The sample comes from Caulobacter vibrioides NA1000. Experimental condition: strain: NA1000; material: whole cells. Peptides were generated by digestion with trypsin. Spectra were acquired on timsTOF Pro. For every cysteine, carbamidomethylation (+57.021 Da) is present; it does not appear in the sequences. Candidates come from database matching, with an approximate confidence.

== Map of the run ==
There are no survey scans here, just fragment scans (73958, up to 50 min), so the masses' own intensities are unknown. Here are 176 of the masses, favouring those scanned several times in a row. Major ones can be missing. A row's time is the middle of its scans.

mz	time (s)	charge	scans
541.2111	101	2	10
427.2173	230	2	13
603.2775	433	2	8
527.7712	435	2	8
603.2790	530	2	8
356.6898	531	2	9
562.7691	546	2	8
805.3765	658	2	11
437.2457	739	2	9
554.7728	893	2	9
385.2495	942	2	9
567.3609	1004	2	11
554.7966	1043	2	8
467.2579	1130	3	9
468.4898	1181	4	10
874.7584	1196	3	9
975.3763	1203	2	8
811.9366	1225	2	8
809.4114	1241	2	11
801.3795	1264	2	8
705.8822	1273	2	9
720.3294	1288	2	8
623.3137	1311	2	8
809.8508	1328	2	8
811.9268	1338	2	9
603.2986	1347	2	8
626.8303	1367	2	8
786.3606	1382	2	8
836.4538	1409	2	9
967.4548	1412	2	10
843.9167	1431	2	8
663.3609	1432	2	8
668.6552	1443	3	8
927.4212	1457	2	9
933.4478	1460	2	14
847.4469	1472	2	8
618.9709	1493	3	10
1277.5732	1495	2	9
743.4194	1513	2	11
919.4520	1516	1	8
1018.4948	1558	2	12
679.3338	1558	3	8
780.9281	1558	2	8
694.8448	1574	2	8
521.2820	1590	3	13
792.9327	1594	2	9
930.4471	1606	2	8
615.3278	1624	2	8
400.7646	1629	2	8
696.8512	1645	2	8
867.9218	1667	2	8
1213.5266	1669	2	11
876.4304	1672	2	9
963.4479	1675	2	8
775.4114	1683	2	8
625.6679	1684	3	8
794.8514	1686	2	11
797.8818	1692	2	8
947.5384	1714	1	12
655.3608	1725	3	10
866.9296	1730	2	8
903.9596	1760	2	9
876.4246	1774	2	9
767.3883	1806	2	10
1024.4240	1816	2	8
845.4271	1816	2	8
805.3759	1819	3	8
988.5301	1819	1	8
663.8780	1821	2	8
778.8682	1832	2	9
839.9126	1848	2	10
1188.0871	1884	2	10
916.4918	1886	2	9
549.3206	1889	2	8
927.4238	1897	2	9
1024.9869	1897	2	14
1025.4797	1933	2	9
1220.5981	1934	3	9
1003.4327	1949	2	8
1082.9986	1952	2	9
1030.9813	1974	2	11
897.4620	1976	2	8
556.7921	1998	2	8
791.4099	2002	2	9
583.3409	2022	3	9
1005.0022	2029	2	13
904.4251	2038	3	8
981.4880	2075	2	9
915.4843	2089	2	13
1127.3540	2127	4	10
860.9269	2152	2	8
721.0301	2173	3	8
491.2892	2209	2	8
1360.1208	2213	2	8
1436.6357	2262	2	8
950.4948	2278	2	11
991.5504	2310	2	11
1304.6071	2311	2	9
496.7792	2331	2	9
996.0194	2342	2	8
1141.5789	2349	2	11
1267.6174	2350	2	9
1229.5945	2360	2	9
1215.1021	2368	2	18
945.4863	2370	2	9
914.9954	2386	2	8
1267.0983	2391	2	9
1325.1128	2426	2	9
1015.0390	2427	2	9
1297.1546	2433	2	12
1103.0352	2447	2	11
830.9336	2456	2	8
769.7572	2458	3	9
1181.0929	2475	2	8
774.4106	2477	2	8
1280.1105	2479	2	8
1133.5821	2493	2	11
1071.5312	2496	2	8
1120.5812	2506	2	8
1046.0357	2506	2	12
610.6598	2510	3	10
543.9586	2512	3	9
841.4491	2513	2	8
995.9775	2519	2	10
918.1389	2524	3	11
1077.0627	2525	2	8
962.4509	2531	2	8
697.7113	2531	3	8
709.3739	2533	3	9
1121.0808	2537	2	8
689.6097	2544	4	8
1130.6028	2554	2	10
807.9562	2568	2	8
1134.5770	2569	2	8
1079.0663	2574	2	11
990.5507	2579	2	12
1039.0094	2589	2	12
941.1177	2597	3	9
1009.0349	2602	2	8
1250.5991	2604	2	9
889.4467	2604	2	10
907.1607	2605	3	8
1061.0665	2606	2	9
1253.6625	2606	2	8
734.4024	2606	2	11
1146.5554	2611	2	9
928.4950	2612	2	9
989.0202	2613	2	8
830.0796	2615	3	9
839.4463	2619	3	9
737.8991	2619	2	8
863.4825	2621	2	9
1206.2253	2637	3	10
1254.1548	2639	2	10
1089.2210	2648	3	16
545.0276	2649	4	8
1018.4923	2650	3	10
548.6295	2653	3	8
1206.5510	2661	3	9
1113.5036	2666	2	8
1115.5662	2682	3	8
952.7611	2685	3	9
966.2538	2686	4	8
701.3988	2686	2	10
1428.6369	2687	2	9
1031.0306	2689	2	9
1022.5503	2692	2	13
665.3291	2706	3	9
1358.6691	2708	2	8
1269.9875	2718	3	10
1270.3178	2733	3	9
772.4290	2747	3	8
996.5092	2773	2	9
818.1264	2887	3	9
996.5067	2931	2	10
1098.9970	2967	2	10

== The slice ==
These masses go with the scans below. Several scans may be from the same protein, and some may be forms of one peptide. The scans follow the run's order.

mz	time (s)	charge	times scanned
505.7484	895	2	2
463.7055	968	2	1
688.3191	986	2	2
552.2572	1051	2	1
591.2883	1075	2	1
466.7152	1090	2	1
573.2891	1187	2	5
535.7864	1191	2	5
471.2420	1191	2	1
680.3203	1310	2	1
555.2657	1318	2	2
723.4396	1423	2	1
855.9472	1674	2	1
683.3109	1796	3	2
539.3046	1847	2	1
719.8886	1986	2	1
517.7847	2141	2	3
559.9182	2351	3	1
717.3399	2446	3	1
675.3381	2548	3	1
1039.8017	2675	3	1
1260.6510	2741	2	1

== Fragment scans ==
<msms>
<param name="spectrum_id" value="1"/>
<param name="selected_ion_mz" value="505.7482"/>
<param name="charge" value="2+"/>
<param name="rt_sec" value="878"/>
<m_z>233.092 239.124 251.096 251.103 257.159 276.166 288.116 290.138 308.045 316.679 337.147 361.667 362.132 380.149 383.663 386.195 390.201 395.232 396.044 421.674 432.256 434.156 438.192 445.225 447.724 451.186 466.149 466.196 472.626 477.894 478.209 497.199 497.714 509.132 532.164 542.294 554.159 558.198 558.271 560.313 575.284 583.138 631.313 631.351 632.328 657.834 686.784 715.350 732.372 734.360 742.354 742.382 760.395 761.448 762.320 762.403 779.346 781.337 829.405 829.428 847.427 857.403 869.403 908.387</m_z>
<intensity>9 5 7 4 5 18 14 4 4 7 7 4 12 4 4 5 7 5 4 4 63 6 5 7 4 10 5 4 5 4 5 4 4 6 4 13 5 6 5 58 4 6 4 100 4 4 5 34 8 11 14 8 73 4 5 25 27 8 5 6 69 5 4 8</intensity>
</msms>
Candidate: YSEAQGVTR, 99%
Fragment ions: 276.166 y2 | 432.256 y4 | 560.313 y5 | 631.351 y6 | 760.395 y7 | 847.427 y8 | 251.103 b2 | 380.149 b3 | 451.186 b4 | 742.382 y7-H2O | 829.405 y8-H2O | 233.092 b2-H2O | 362.132 b3-H2O | 288.116 int. SEA

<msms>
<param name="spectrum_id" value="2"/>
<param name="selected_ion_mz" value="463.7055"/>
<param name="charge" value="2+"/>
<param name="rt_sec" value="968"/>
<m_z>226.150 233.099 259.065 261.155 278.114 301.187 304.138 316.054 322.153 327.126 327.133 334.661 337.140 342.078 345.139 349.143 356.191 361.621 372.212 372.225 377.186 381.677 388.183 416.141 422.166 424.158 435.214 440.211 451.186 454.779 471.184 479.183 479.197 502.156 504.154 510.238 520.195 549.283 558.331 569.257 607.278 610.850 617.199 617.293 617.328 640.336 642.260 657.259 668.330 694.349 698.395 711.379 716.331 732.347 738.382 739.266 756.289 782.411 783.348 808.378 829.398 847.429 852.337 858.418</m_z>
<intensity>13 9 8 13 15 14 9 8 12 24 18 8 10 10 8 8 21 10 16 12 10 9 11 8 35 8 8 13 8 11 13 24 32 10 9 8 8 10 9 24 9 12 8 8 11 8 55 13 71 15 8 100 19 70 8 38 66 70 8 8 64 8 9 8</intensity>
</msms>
Candidate: GINYGCDK, 98%
Fragment ions: 422.166 y3 | 479.197 y4 | 642.260 y5 | 756.289 y6 | 739.266 y6-NH3

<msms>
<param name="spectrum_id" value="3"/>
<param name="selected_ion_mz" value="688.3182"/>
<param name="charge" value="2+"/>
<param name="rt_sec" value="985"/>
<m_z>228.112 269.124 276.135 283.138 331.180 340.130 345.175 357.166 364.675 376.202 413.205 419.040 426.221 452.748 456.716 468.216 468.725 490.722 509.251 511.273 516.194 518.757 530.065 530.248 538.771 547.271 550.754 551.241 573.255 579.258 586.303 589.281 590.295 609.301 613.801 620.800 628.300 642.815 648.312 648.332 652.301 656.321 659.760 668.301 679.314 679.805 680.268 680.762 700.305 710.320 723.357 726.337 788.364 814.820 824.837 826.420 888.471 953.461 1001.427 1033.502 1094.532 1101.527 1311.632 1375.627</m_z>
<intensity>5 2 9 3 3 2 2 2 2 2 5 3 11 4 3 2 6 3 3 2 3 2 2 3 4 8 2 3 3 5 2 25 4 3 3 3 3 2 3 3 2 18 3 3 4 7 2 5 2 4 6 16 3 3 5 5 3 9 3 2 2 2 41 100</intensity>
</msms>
Candidate: AFGM[+15.9949]QVHYHNR, 99%
Fragment ions: 426.221 y3 | 589.281 y4 | 726.337 y5 | 413.205 y6(2+) | 953.461 y7 | 550.754 y8(2+) | 579.258 y9(2+) | 276.135 b3 | 468.725 y7-NH3(2+) | 518.757 y8-CH4SO(2+) | 723.357 b7-CH4SO | 656.321 precursor-CH4SO(2+) | 679.314 precursor-H2O(2+) | 679.805 precursor-NH3(2+) | 1375.627 precursor

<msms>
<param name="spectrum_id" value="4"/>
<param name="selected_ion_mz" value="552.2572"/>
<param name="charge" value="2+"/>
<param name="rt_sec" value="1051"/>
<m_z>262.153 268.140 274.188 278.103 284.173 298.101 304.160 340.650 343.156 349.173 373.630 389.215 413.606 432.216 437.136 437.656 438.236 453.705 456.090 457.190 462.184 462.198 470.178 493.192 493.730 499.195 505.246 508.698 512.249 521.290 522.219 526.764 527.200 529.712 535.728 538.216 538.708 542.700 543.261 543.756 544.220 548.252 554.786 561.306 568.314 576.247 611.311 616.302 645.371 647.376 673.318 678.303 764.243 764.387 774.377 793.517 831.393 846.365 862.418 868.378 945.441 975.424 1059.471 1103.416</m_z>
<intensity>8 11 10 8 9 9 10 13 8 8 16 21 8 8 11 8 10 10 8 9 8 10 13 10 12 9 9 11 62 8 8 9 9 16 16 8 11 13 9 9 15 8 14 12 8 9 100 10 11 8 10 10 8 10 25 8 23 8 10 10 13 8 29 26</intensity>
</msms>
Candidate: TGNGYVYSSR, 99%
Fragment ions: 262.153 y2 | 512.249 y4 | 611.311 y5 | 774.377 y6 | 831.393 y7 | 945.441 y8 | 543.261 precursor-H2O(2+) | 543.756 precursor-NH3(2+)

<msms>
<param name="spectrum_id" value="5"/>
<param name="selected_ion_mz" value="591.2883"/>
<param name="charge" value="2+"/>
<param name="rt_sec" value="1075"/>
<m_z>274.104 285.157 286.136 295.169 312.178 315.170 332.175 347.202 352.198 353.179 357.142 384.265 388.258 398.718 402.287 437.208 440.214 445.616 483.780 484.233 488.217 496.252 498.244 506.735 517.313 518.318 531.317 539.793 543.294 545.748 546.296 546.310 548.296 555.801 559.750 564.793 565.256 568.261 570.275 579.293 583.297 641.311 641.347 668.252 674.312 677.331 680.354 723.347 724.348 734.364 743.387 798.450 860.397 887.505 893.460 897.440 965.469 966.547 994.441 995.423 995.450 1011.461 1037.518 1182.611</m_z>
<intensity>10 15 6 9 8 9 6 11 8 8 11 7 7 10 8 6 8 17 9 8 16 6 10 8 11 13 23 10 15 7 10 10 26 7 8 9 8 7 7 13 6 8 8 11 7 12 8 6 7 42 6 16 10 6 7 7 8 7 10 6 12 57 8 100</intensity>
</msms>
Against scan 2, this peptide measures about 255.17 Da heavier. Shifted by that mass: scan 2's y3 to 677.331 (y5 here), y4 to 734.364 (y6 here), y5 to 897.440 (y7 here), y6 to 1011.461 (y8 here).
Candidate: GINYGCDKVR, 99%
Fragment ions: 402.287 y3 | 517.313 y4 | 677.331 y5 | 734.364 y6 | 897.440 y7 | 1011.461 y8 | 285.157 b3 | 440.214 y7-H2O(2+) | 994.441 y8-NH3 | 488.217 b5-NH3 | 995.450 y8-NH3 13C

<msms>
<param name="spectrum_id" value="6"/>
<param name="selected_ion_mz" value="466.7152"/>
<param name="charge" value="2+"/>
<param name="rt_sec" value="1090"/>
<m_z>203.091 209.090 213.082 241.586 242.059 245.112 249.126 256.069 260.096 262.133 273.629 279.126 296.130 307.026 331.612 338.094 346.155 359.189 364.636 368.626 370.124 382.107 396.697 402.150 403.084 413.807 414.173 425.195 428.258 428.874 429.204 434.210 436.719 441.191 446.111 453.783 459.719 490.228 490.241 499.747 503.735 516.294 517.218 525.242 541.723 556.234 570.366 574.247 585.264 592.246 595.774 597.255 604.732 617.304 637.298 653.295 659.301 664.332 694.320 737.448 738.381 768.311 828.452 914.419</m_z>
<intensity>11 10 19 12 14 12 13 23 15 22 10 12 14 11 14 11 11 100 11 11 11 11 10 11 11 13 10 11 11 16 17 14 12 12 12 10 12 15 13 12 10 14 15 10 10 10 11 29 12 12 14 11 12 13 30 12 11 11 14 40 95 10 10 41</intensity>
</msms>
Candidate: GHTFMPDK, 85%
Fragment ions: 262.133 y2 | 359.189 y3 | 490.228 y4 | 637.298 y5 | 296.130 b3 | 574.247 b5 | 245.112 y2-NH3 | 429.204 y7-H2O(2+) | 425.195 b4-H2O | 556.234 b5-H2O | 653.295 b6-H2O | 768.311 b7-H2O | 517.218 int. HTFM

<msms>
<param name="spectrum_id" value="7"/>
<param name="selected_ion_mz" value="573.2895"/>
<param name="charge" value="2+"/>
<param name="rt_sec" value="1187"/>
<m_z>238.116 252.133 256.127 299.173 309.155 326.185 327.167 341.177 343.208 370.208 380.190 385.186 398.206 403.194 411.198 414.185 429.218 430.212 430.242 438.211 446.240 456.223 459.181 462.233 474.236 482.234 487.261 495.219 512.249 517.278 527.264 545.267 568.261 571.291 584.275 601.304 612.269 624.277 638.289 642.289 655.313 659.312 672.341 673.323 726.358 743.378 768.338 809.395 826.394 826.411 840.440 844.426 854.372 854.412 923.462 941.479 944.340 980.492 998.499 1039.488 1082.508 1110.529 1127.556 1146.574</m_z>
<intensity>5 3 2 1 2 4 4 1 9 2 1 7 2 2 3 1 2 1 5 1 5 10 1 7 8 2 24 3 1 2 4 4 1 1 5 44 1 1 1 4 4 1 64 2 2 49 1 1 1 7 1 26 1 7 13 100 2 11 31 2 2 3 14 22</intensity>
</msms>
Candidate: FGPTAANGSPAR, 99%
Fragment ions: 343.208 y3 | 430.242 y4 | 487.261 y5 | 601.304 y6 | 672.341 y7 | 743.378 y8 | 844.426 y9 | 941.479 y10 | 998.499 y11 | 403.194 b4 | 474.236 b5 | 545.267 b6 | 659.312 b7 | 326.185 y3-NH3 | 584.275 y6-NH3 | 655.313 y7-NH3 | 726.358 y8-NH3 | 826.411 y9-H2O | 923.462 y10-H2O | 462.233 y10-H2O(2+) | 980.492 y11-H2O | 385.186 b4-H2O | 456.223 b5-H2O | 527.264 b6-H2O | 642.289 b7-NH3 | 446.240 a5 | 517.278 a6 | 256.127 int. GPT | 327.167 int. GPTA | 512.249 int. PTAANG

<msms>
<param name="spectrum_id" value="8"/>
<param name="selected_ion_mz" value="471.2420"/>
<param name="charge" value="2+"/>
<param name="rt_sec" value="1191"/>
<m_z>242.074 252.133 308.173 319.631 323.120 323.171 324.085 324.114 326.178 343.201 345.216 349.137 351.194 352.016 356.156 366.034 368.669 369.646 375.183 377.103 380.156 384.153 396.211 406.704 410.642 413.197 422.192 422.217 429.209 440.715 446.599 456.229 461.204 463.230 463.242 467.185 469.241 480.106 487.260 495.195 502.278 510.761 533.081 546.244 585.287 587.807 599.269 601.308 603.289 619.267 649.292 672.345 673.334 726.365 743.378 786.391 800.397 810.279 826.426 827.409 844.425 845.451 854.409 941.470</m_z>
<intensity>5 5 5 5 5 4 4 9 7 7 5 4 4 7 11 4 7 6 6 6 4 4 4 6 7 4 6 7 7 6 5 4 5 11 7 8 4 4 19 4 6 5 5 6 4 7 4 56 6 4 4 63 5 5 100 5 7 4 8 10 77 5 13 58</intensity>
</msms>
Relative to scan 7, the neutral mass is about 204.09 Da lighter. The peaks in common include scan 7's y5, y6, y7, y8 and y9.
Candidate: PTAANGSPAR, 99%
Fragment ions: 487.260 y5 | 601.308 y6 | 672.345 y7 | 743.378 y8 | 844.425 y9 | 599.269 b7 | 326.178 y3-NH3 | 726.365 y8-NH3 | 826.426 y9-H2O | 827.409 y9-NH3 | 252.133 b3-H2O | 323.171 b4-H2O | 356.156 int. NGSP

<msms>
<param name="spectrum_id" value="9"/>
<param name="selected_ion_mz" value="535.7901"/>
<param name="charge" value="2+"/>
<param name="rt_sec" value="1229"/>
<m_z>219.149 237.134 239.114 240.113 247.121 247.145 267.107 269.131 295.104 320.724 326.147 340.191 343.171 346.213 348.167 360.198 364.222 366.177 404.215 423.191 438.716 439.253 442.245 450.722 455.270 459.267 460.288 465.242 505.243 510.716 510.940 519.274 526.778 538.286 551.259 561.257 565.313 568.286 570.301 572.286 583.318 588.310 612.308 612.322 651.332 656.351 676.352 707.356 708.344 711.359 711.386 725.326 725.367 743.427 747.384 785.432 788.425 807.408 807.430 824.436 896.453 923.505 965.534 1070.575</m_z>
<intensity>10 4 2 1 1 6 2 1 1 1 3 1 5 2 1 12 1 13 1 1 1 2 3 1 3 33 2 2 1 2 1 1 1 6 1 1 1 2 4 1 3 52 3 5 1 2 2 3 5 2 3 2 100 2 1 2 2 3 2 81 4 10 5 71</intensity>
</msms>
Candidate: FVVHEVGQR, 99%
Fragment ions: 360.198 y3 | 459.267 y4 | 588.310 y5 | 725.367 y6 | 824.436 y7 | 923.505 y8 | 247.145 b2 | 346.213 b3 | 612.308 b5 | 711.386 b6 | 896.453 b8 | 343.171 y3-NH3 | 442.245 y4-NH3 | 570.301 y5-H2O | 707.356 y6-H2O | 708.344 y6-NH3 | 807.408 y7-NH3 | 219.149 a2 | 526.778 precursor-H2O(2+) | 1070.575 precursor | 237.134 int. VH | 239.114 int. HE-CO | 267.107 int. HE | 348.167 int. VHE-H2O | 366.177 int. VHE | 465.242 int. VVHE

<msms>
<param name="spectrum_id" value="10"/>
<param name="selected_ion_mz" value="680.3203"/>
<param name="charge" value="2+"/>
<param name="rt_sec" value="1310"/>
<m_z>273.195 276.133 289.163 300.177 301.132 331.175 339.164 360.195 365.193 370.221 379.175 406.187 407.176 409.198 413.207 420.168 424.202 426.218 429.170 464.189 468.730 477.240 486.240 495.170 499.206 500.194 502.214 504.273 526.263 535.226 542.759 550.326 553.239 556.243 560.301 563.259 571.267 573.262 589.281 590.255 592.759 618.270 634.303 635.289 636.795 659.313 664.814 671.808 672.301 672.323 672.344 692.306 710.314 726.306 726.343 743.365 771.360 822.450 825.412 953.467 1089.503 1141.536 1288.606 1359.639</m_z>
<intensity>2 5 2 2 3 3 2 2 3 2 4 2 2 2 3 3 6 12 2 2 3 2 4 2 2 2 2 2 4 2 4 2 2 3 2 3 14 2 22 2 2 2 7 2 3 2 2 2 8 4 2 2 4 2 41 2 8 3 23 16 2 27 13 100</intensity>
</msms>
Against scan 3, this peptide measures about 16.00 Da lighter. The peaks in common include scan 3's b3, y3, y4, y5, y6(2+) and y7. Moved by the same mass, divided by the ion's charge: that scan's y8(2+) to 542.759, y9(2+) to 571.267.
Candidate: AFGMQVHYHNR, 99%
Fragment ions: 289.163 y2 | 426.218 y3 | 589.281 y4 | 726.343 y5 | 825.412 y6 | 413.207 y6(2+) | 953.467 y7 | 477.240 y7(2+) | 542.759 y8(2+) | 1141.536 y9 | 571.267 y9(2+) | 1288.606 y10 | 276.133 b3 | 407.176 b4 | 535.226 b5 | 634.303 b6 | 771.360 b7 | 409.198 y3-NH3 | 468.730 y7-NH3(2+) | 743.365 a7 | 671.808 precursor-NH3(2+) | 1359.639 precursor | 301.132 int. HY | 365.193 int. QVH

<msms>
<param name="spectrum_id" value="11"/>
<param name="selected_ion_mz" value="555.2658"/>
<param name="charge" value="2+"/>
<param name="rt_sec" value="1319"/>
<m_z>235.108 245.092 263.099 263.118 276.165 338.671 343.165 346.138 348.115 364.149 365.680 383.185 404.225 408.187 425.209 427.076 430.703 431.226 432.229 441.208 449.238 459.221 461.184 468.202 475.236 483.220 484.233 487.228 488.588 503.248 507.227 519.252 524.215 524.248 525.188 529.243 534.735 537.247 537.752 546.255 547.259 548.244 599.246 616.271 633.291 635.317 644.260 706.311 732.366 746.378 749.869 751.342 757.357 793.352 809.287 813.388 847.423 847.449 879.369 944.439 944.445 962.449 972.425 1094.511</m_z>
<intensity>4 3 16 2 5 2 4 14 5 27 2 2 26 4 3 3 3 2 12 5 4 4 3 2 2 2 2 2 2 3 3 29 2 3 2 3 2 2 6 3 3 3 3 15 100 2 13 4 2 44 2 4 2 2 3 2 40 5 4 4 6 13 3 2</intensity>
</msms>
Candidate: FDTLNDGATR, 65%; or FDTINDGATR, 35%
These differ only by I and L, which have the same mass.
Fragment ions for the first candidate: 276.165 y2 | 404.225 y4 | 519.252 y5 | 633.291 y6 | 746.378 y7 | 847.423 y8 | 962.449 y9 | 263.099 b2 | 364.149 b3 | 706.311 b6 | 616.271 y6-NH3 | 944.445 y9-H2O | 245.092 b2-H2O | 346.138 b3-H2O | 459.221 b4-H2O | 235.108 a2 | 546.255 precursor-H2O(2+)

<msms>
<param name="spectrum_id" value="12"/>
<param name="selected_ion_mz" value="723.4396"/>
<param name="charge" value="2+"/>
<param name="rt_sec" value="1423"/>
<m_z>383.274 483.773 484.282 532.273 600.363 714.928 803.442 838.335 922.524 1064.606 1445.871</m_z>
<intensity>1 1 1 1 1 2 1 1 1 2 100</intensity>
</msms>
Candidate: LLRPHAVVVNTAR, 60%
Fragment ions: 483.773 y9(2+) | 383.274 b3 | 600.363 b5-NH3 | 714.928 precursor-NH3(2+) | 1445.871 precursor

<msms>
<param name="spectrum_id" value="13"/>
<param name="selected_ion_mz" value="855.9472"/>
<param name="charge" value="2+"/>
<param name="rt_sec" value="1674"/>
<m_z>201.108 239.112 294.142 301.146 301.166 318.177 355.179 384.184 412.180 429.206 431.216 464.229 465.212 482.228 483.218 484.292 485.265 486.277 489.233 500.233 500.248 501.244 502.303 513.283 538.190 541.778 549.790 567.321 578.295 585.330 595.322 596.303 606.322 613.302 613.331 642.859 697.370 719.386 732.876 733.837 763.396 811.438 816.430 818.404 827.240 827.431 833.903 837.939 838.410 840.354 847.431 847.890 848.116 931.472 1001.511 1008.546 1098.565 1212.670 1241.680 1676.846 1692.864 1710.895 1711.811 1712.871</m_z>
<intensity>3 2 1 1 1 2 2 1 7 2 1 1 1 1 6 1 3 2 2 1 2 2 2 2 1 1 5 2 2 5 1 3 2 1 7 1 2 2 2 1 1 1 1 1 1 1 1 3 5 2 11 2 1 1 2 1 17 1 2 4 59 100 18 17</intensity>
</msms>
Candidate: QTAQALPTHEQFIAR, 99%
Fragment ions: 763.396 y6 | 1001.511 y8 | 1098.565 y9 | 549.790 y9(2+) | 606.322 y10(2+) | 301.146 b3 | 429.206 b4 | 500.248 b5 | 613.331 b6 | 811.438 b8 | 697.370 y12-NH3(2+) | 732.876 y13-NH3(2+) | 412.180 b4-NH3 | 482.228 b5-H2O | 483.218 b5-NH3 | 595.322 b6-H2O | 596.303 b6-NH3 | 931.472 b9-NH3 | 585.330 a6 | 847.431 precursor-NH3(2+) | 1710.895 precursor

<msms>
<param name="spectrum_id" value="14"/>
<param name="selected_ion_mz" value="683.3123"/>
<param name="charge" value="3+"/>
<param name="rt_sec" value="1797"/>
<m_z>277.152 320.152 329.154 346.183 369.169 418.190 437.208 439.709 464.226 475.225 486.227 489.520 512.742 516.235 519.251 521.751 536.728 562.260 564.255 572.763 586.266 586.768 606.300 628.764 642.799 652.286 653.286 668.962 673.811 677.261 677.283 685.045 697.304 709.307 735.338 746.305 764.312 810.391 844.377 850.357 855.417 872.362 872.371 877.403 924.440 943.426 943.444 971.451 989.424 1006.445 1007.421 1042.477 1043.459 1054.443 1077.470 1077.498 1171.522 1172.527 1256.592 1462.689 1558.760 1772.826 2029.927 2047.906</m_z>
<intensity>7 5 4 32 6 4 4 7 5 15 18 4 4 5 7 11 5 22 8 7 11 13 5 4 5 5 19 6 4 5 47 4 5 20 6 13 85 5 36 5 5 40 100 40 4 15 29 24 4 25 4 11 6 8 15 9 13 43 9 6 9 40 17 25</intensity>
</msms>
Candidate: THVGPCGYVAEISDSEGNR, 99%
Fragment ions: 346.183 y3 | 475.225 y4 | 562.260 y5 | 677.283 y6 | 764.312 y7 | 877.403 y8 | 1006.445 y9 | 1077.470 y10 | 652.286 b6 | 709.307 b7 | 872.371 b8 | 971.451 b9 | 486.227 b9(2+) | 1042.477 b10 | 521.751 b10(2+) | 1171.522 b11 | 586.266 b11(2+) | 642.799 b12(2+) | 329.154 y3-NH3 | 746.305 y7-H2O | 989.424 y9-NH3 | 512.742 b10-H2O(2+) | 844.377 a8 | 943.444 a9 | 2047.906 precursor | 586.768 b11(2+) 13C

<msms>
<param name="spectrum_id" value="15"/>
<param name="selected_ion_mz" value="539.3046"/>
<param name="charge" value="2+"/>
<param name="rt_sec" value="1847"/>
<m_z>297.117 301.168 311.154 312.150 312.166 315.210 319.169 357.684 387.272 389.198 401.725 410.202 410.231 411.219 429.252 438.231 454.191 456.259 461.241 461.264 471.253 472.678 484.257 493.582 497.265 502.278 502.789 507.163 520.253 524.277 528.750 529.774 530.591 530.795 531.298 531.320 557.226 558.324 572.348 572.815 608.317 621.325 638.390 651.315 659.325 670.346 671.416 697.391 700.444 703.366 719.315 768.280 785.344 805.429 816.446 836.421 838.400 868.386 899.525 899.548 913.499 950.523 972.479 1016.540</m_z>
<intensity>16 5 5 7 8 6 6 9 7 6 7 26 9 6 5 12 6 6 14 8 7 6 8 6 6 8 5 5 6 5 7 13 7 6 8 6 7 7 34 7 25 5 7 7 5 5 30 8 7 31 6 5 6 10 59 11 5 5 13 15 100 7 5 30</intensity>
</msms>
Candidate: KIDLFAASGR, 90%
Fragment ions: 319.169 y3 | 461.241 y5 | 608.317 y6 | 836.421 y8 | 410.202 y8-NH3(2+) | 530.795 precursor-NH3(2+) | 531.298 precursor-NH3(2+) 13C

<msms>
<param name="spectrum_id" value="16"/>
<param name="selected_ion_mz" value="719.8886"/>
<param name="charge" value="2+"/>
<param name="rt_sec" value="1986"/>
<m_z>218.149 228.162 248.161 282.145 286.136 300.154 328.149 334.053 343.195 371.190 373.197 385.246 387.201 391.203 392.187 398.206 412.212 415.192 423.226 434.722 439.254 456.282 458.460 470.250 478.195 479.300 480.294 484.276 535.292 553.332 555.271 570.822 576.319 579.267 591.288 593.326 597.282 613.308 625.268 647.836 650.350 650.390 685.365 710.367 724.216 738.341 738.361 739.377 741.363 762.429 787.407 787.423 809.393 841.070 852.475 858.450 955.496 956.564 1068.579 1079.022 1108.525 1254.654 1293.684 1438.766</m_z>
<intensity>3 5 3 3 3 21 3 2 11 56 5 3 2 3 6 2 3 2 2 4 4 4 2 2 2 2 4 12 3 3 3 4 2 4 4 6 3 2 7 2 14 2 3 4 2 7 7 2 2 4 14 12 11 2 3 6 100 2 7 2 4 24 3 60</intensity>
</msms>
Candidate: AIDALPAHGDFIAK, 99%
Fragment ions: 218.149 y2 | 593.326 y5 | 650.350 y6 | 787.407 y7 | 858.450 y8 | 955.496 y9 | 1068.579 y10 | 1254.654 y12 | 300.154 b3 | 371.190 b4 | 484.276 b5 | 1108.525 b11 | 282.145 b3-H2O | 343.195 a4 | 456.282 a5 | 1438.766 precursor | 625.268 int. PAHGDF

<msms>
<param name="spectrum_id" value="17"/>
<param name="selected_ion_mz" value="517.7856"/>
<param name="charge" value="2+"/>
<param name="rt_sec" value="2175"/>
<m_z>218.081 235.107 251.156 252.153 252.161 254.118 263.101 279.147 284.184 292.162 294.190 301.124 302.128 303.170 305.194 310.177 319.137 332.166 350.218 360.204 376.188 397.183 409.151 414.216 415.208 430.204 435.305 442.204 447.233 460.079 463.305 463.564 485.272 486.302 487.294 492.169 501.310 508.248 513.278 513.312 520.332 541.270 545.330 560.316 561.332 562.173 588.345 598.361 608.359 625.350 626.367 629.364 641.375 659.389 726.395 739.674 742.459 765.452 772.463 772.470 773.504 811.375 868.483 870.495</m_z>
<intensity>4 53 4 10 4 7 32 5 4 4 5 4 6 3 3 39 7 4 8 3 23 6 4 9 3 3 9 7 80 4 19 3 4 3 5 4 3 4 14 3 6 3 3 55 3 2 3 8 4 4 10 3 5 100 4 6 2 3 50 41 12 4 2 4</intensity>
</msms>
Candidate: DFLVLHYK, 99%
Fragment ions: 310.177 y2 | 447.233 y3 | 560.316 y4 | 659.389 y5 | 772.470 y6 | 263.101 b2 | 376.188 b3 | 588.345 b5 | 430.204 y3-NH3 | 235.107 a2 | 350.218 int. VLH | 414.216 int. LHY | 463.305 int. LVLH

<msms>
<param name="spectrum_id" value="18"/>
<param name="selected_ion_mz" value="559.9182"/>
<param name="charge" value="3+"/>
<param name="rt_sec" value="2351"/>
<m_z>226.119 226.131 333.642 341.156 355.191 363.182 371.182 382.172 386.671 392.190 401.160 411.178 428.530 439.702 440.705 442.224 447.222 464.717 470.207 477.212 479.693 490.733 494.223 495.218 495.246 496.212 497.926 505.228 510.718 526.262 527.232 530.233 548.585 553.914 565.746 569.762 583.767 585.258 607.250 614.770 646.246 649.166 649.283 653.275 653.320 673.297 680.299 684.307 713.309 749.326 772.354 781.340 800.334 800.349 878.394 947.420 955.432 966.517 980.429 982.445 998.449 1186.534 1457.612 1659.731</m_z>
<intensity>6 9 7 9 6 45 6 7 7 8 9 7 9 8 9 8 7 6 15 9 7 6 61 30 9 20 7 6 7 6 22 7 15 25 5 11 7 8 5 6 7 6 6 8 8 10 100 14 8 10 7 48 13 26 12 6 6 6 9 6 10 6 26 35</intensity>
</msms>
Candidate: AGGFHGWSPTWMMGR, 99%
Fragment ions: 363.182 y3 | 494.223 y4 | 680.299 y5 | 781.340 y6 | 878.394 y7 | 439.702 y7(2+) | 673.297 y11(2+) | 470.207 b5 | 527.232 b6 | 713.309 b7 | 800.349 b8 | 998.449 b10 | 382.172 y6-H2O(2+) | 947.420 y8-H2O | 980.429 b10-H2O | 583.767 b11-H2O(2+) | 649.283 b12-H2O(2+) | 772.354 a8 | 553.914 precursor-H2O(3+)

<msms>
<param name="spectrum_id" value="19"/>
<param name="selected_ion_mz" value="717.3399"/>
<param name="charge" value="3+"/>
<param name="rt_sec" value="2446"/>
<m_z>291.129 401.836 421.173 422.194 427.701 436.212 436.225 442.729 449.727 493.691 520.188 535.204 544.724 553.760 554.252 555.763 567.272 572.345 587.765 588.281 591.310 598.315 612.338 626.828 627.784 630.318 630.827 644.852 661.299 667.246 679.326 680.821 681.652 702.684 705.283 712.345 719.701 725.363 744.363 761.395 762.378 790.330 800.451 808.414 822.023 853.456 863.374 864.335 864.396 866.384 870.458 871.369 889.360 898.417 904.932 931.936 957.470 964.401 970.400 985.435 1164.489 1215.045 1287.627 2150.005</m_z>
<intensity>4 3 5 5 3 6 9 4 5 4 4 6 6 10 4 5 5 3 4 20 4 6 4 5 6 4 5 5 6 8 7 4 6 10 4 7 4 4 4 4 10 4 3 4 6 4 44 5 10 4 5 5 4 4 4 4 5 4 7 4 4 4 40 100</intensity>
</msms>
Candidate: MRNPVYHFEIPVMDMDR, 90%
Fragment ions: 667.246 y5 | 863.374 y7 | 931.936 y15(2+) | 598.315 b5 | 449.727 b7(2+) | 1287.627 b10 | 866.384 y14-NH3(2+) | 744.363 b6-NH3 | 2150.005 precursor

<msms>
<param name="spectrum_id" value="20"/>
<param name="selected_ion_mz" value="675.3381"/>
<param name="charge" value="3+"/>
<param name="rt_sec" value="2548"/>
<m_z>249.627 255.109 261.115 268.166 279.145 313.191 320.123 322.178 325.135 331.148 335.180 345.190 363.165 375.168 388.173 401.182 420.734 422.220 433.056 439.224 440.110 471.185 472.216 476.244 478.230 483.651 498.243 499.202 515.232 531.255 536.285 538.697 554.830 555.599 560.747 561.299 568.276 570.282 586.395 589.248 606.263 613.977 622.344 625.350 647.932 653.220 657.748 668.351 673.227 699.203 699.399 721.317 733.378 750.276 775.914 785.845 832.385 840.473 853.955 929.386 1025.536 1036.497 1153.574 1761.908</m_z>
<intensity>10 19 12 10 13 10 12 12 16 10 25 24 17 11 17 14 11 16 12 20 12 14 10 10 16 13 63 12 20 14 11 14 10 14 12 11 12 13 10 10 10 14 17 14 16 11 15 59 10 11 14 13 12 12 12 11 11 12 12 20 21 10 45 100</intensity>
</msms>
Candidate: DFGPAAQAIEWGIAVHEGR, 90%
Fragment ions: 498.243 y4 | 249.627 y4(2+) | 668.351 y6 | 1153.574 y10 | 733.378 y13(2+) | 1761.908 y17 | 320.123 b3 | 568.276 y10-H2O(2+)

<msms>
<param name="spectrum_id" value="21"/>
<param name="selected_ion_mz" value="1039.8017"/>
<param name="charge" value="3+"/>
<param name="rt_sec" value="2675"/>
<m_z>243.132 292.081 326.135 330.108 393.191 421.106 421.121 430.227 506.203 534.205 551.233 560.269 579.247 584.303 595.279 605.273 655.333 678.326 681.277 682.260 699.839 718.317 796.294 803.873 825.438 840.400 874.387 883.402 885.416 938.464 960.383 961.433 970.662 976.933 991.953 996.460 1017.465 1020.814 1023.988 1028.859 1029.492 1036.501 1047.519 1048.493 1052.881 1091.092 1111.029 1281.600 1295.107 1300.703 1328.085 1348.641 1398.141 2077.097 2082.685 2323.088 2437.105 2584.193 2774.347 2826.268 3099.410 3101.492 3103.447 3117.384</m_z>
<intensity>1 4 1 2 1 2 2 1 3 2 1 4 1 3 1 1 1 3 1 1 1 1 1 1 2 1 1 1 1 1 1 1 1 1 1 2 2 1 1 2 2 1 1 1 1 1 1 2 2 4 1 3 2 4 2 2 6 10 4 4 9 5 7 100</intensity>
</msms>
Candidate: MCELFDTELNVSDKPMTADELVDAMSR, 90%
Fragment ions: 393.191 y3 | 579.247 y5 | 678.326 y6 | 718.317 y13(2+) | 883.402 y16(2+) | 1111.029 y20(2+) | 2437.105 y22 | 2584.193 y23 | 2826.268 y25 | 292.081 b2 | 421.121 b3 | 534.205 b4 | 681.277 b5 | 796.294 b6 | 1017.465 y9-H2O | 595.279 y11-H2O(2+) | 874.387 y16-H2O(2+) | 3117.384 precursor

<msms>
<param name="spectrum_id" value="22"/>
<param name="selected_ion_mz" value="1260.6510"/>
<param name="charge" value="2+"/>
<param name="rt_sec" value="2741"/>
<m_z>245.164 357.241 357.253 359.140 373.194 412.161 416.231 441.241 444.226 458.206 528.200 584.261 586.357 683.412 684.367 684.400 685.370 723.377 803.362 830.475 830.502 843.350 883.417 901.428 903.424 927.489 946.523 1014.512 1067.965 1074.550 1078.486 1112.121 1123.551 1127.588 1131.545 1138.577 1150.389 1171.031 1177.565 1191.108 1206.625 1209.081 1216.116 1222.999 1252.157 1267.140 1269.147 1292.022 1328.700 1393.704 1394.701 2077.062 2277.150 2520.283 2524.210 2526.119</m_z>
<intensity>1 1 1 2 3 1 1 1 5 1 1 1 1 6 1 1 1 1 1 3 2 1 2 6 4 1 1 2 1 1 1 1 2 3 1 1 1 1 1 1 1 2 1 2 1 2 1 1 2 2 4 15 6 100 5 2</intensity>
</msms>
Candidate: IMQAPCTVIIGYDLDFPQTLPK, 99%
Fragment ions: 357.253 y3 | 586.357 y5 | 683.412 y6 | 830.475 y7 | 1393.704 y12 | 2077.062 y18 | 1074.550 y19(2+) | 1138.577 y20(2+) | 373.194 b3 | 444.226 b4 | 901.428 b8 | 1014.512 b9 | 1127.588 b10 | 2277.150 b20 | 927.489 y8-H2O | 883.417 b8-H2O | 416.231 a4 | 1252.157 precursor-NH3(2+) | 2520.283 precursor | 359.140 int. PCT | 458.206 int. PCTV

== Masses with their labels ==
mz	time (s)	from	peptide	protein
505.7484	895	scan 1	YSEAQGVTR	Tryptophan halogenase superfamily protein (A0A0H3C9M7)
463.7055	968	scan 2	GINYGCDK	Nodulation protein N (A0A0H3C8C7)
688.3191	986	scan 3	AFGM[+15.9949]QVHYHNR	Gluconate 2-dehydrogenase/glyoxylate reductase/hydroxypyruvate reductase (A0A0H3CE75)
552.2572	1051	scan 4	TGNGYVYSSR	Tryptophan halogenase (A0A0H3CA91)
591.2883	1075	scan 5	GINYGCDKVR	Nodulation protein N (A0A0H3C8C7)
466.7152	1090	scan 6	GHTFMPDK	MutT/nudix family phosphohydrolase (A0A0H3CA18)
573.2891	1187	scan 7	FGPTAANGSPAR	CCNA_00059
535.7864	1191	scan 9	FVVHEVGQR	MutT/nudix family phosphohydrolase (A0A0H3CA18)
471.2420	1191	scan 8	PTAANGSPAR	CCNA_00059
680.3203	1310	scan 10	AFGMQVHYHNR	Gluconate 2-dehydrogenase/glyoxylate reductase/hydroxypyruvate reductase (A0A0H3CE75)
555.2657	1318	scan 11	FDTLNDGATR (I or L uncertain)	MutT/nudix family phosphohydrolase (A0A0H3CA18)
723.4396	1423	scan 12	LLRPHAVVVNTAR (uncertain)	Gluconate 2-dehydrogenase/glyoxylate reductase/hydroxypyruvate reductase (A0A0H3CE75), if the peptide is right
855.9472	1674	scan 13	QTAQALPTHEQFIAR	Tryptophan halogenase (A0A0H3CA91)
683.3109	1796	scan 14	THVGPCGYVAEISDSEGNR	Glyoxalase family protein (A0A0H3CAM2)
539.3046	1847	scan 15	KIDLFAASGR	Tryptophan halogenase (A0A0H3CA91)
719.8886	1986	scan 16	AIDALPAHGDFIAK	Tryptophan halogenase superfamily protein (A0A0H3C9M7)
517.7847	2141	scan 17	DFLVLHYK	Tryptophan halogenase superfamily protein (A0A0H3C9M7)
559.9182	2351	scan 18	AGGFHGWSPTWMMGR	Gluconate 2-dehydrogenase/glyoxylate reductase/hydroxypyruvate reductase (A0A0H3CE75)
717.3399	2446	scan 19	MRNPVYHFEIPVMDMDR	Glyoxalase family protein (A0A0H3CAM2)
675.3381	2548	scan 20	DFGPAAQAIEWGIAVHEGR	PiuB-related membrane protein (A0A0H3CDU1)
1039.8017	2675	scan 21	MCELFDTELNVSDKPMTADELVDAMSR	Gluconate 2-dehydrogenase/glyoxylate reductase/hydroxypyruvate reductase (A0A0H3CE75)
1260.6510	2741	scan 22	IMQAPCTVIIGYDLDFPQTLPK	CCNA_00059

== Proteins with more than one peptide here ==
- Scans 1, 16 and 17: 3 peptides of Tryptophan halogenase superfamily protein (CCNA_02371, A0A0H3C9M7). These scans cover residues 173-181, 387-394 and 482-495 of its 504 residues.
- Scans 2 and 5: 2 peptides of Nodulation protein N (CCNA_00991, A0A0H3C8C7). These scans cover residues 84-93 of its 148 residues.
- Scans 3, 10, 18 and 21: 3 peptides of Gluconate 2-dehydrogenase/glyoxylate reductase/hydroxypyruvate reductase (CCNA_03838, A0A0H3CE75). These scans cover residues 22-48, 132-146 and 171-181 of its 328 residues. Scan 12 may belong here too.
- Scans 4, 13 and 15: 3 peptides of Tryptophan halogenase (CCNA_02898, A0A0H3CA91). These scans cover residues 280-289, 419-428 and 481-495 of its 509 residues.
- Scans 6, 9 and 11: 3 peptides of MutT/nudix family phosphohydrolase (CCNA_02541, A0A0H3CA18). These scans cover residues 10-19, 53-60 and 211-219 of its 242 residues.
- Scans 7, 8 and 22: 3 peptides of Putative NADH dehydrogenase/NAD(P)H nitroreductase CCNA_00059 (CCNA_00059, B8GXF0). These scans cover residues 41-52 and 77-98 of its 195 residues.
- Scans 14 and 19: 2 peptides of Glyoxalase family protein (CCNA_01911, A0A0H3CAM2). These scans cover residues 1-17 and 97-115 of its 123 residues.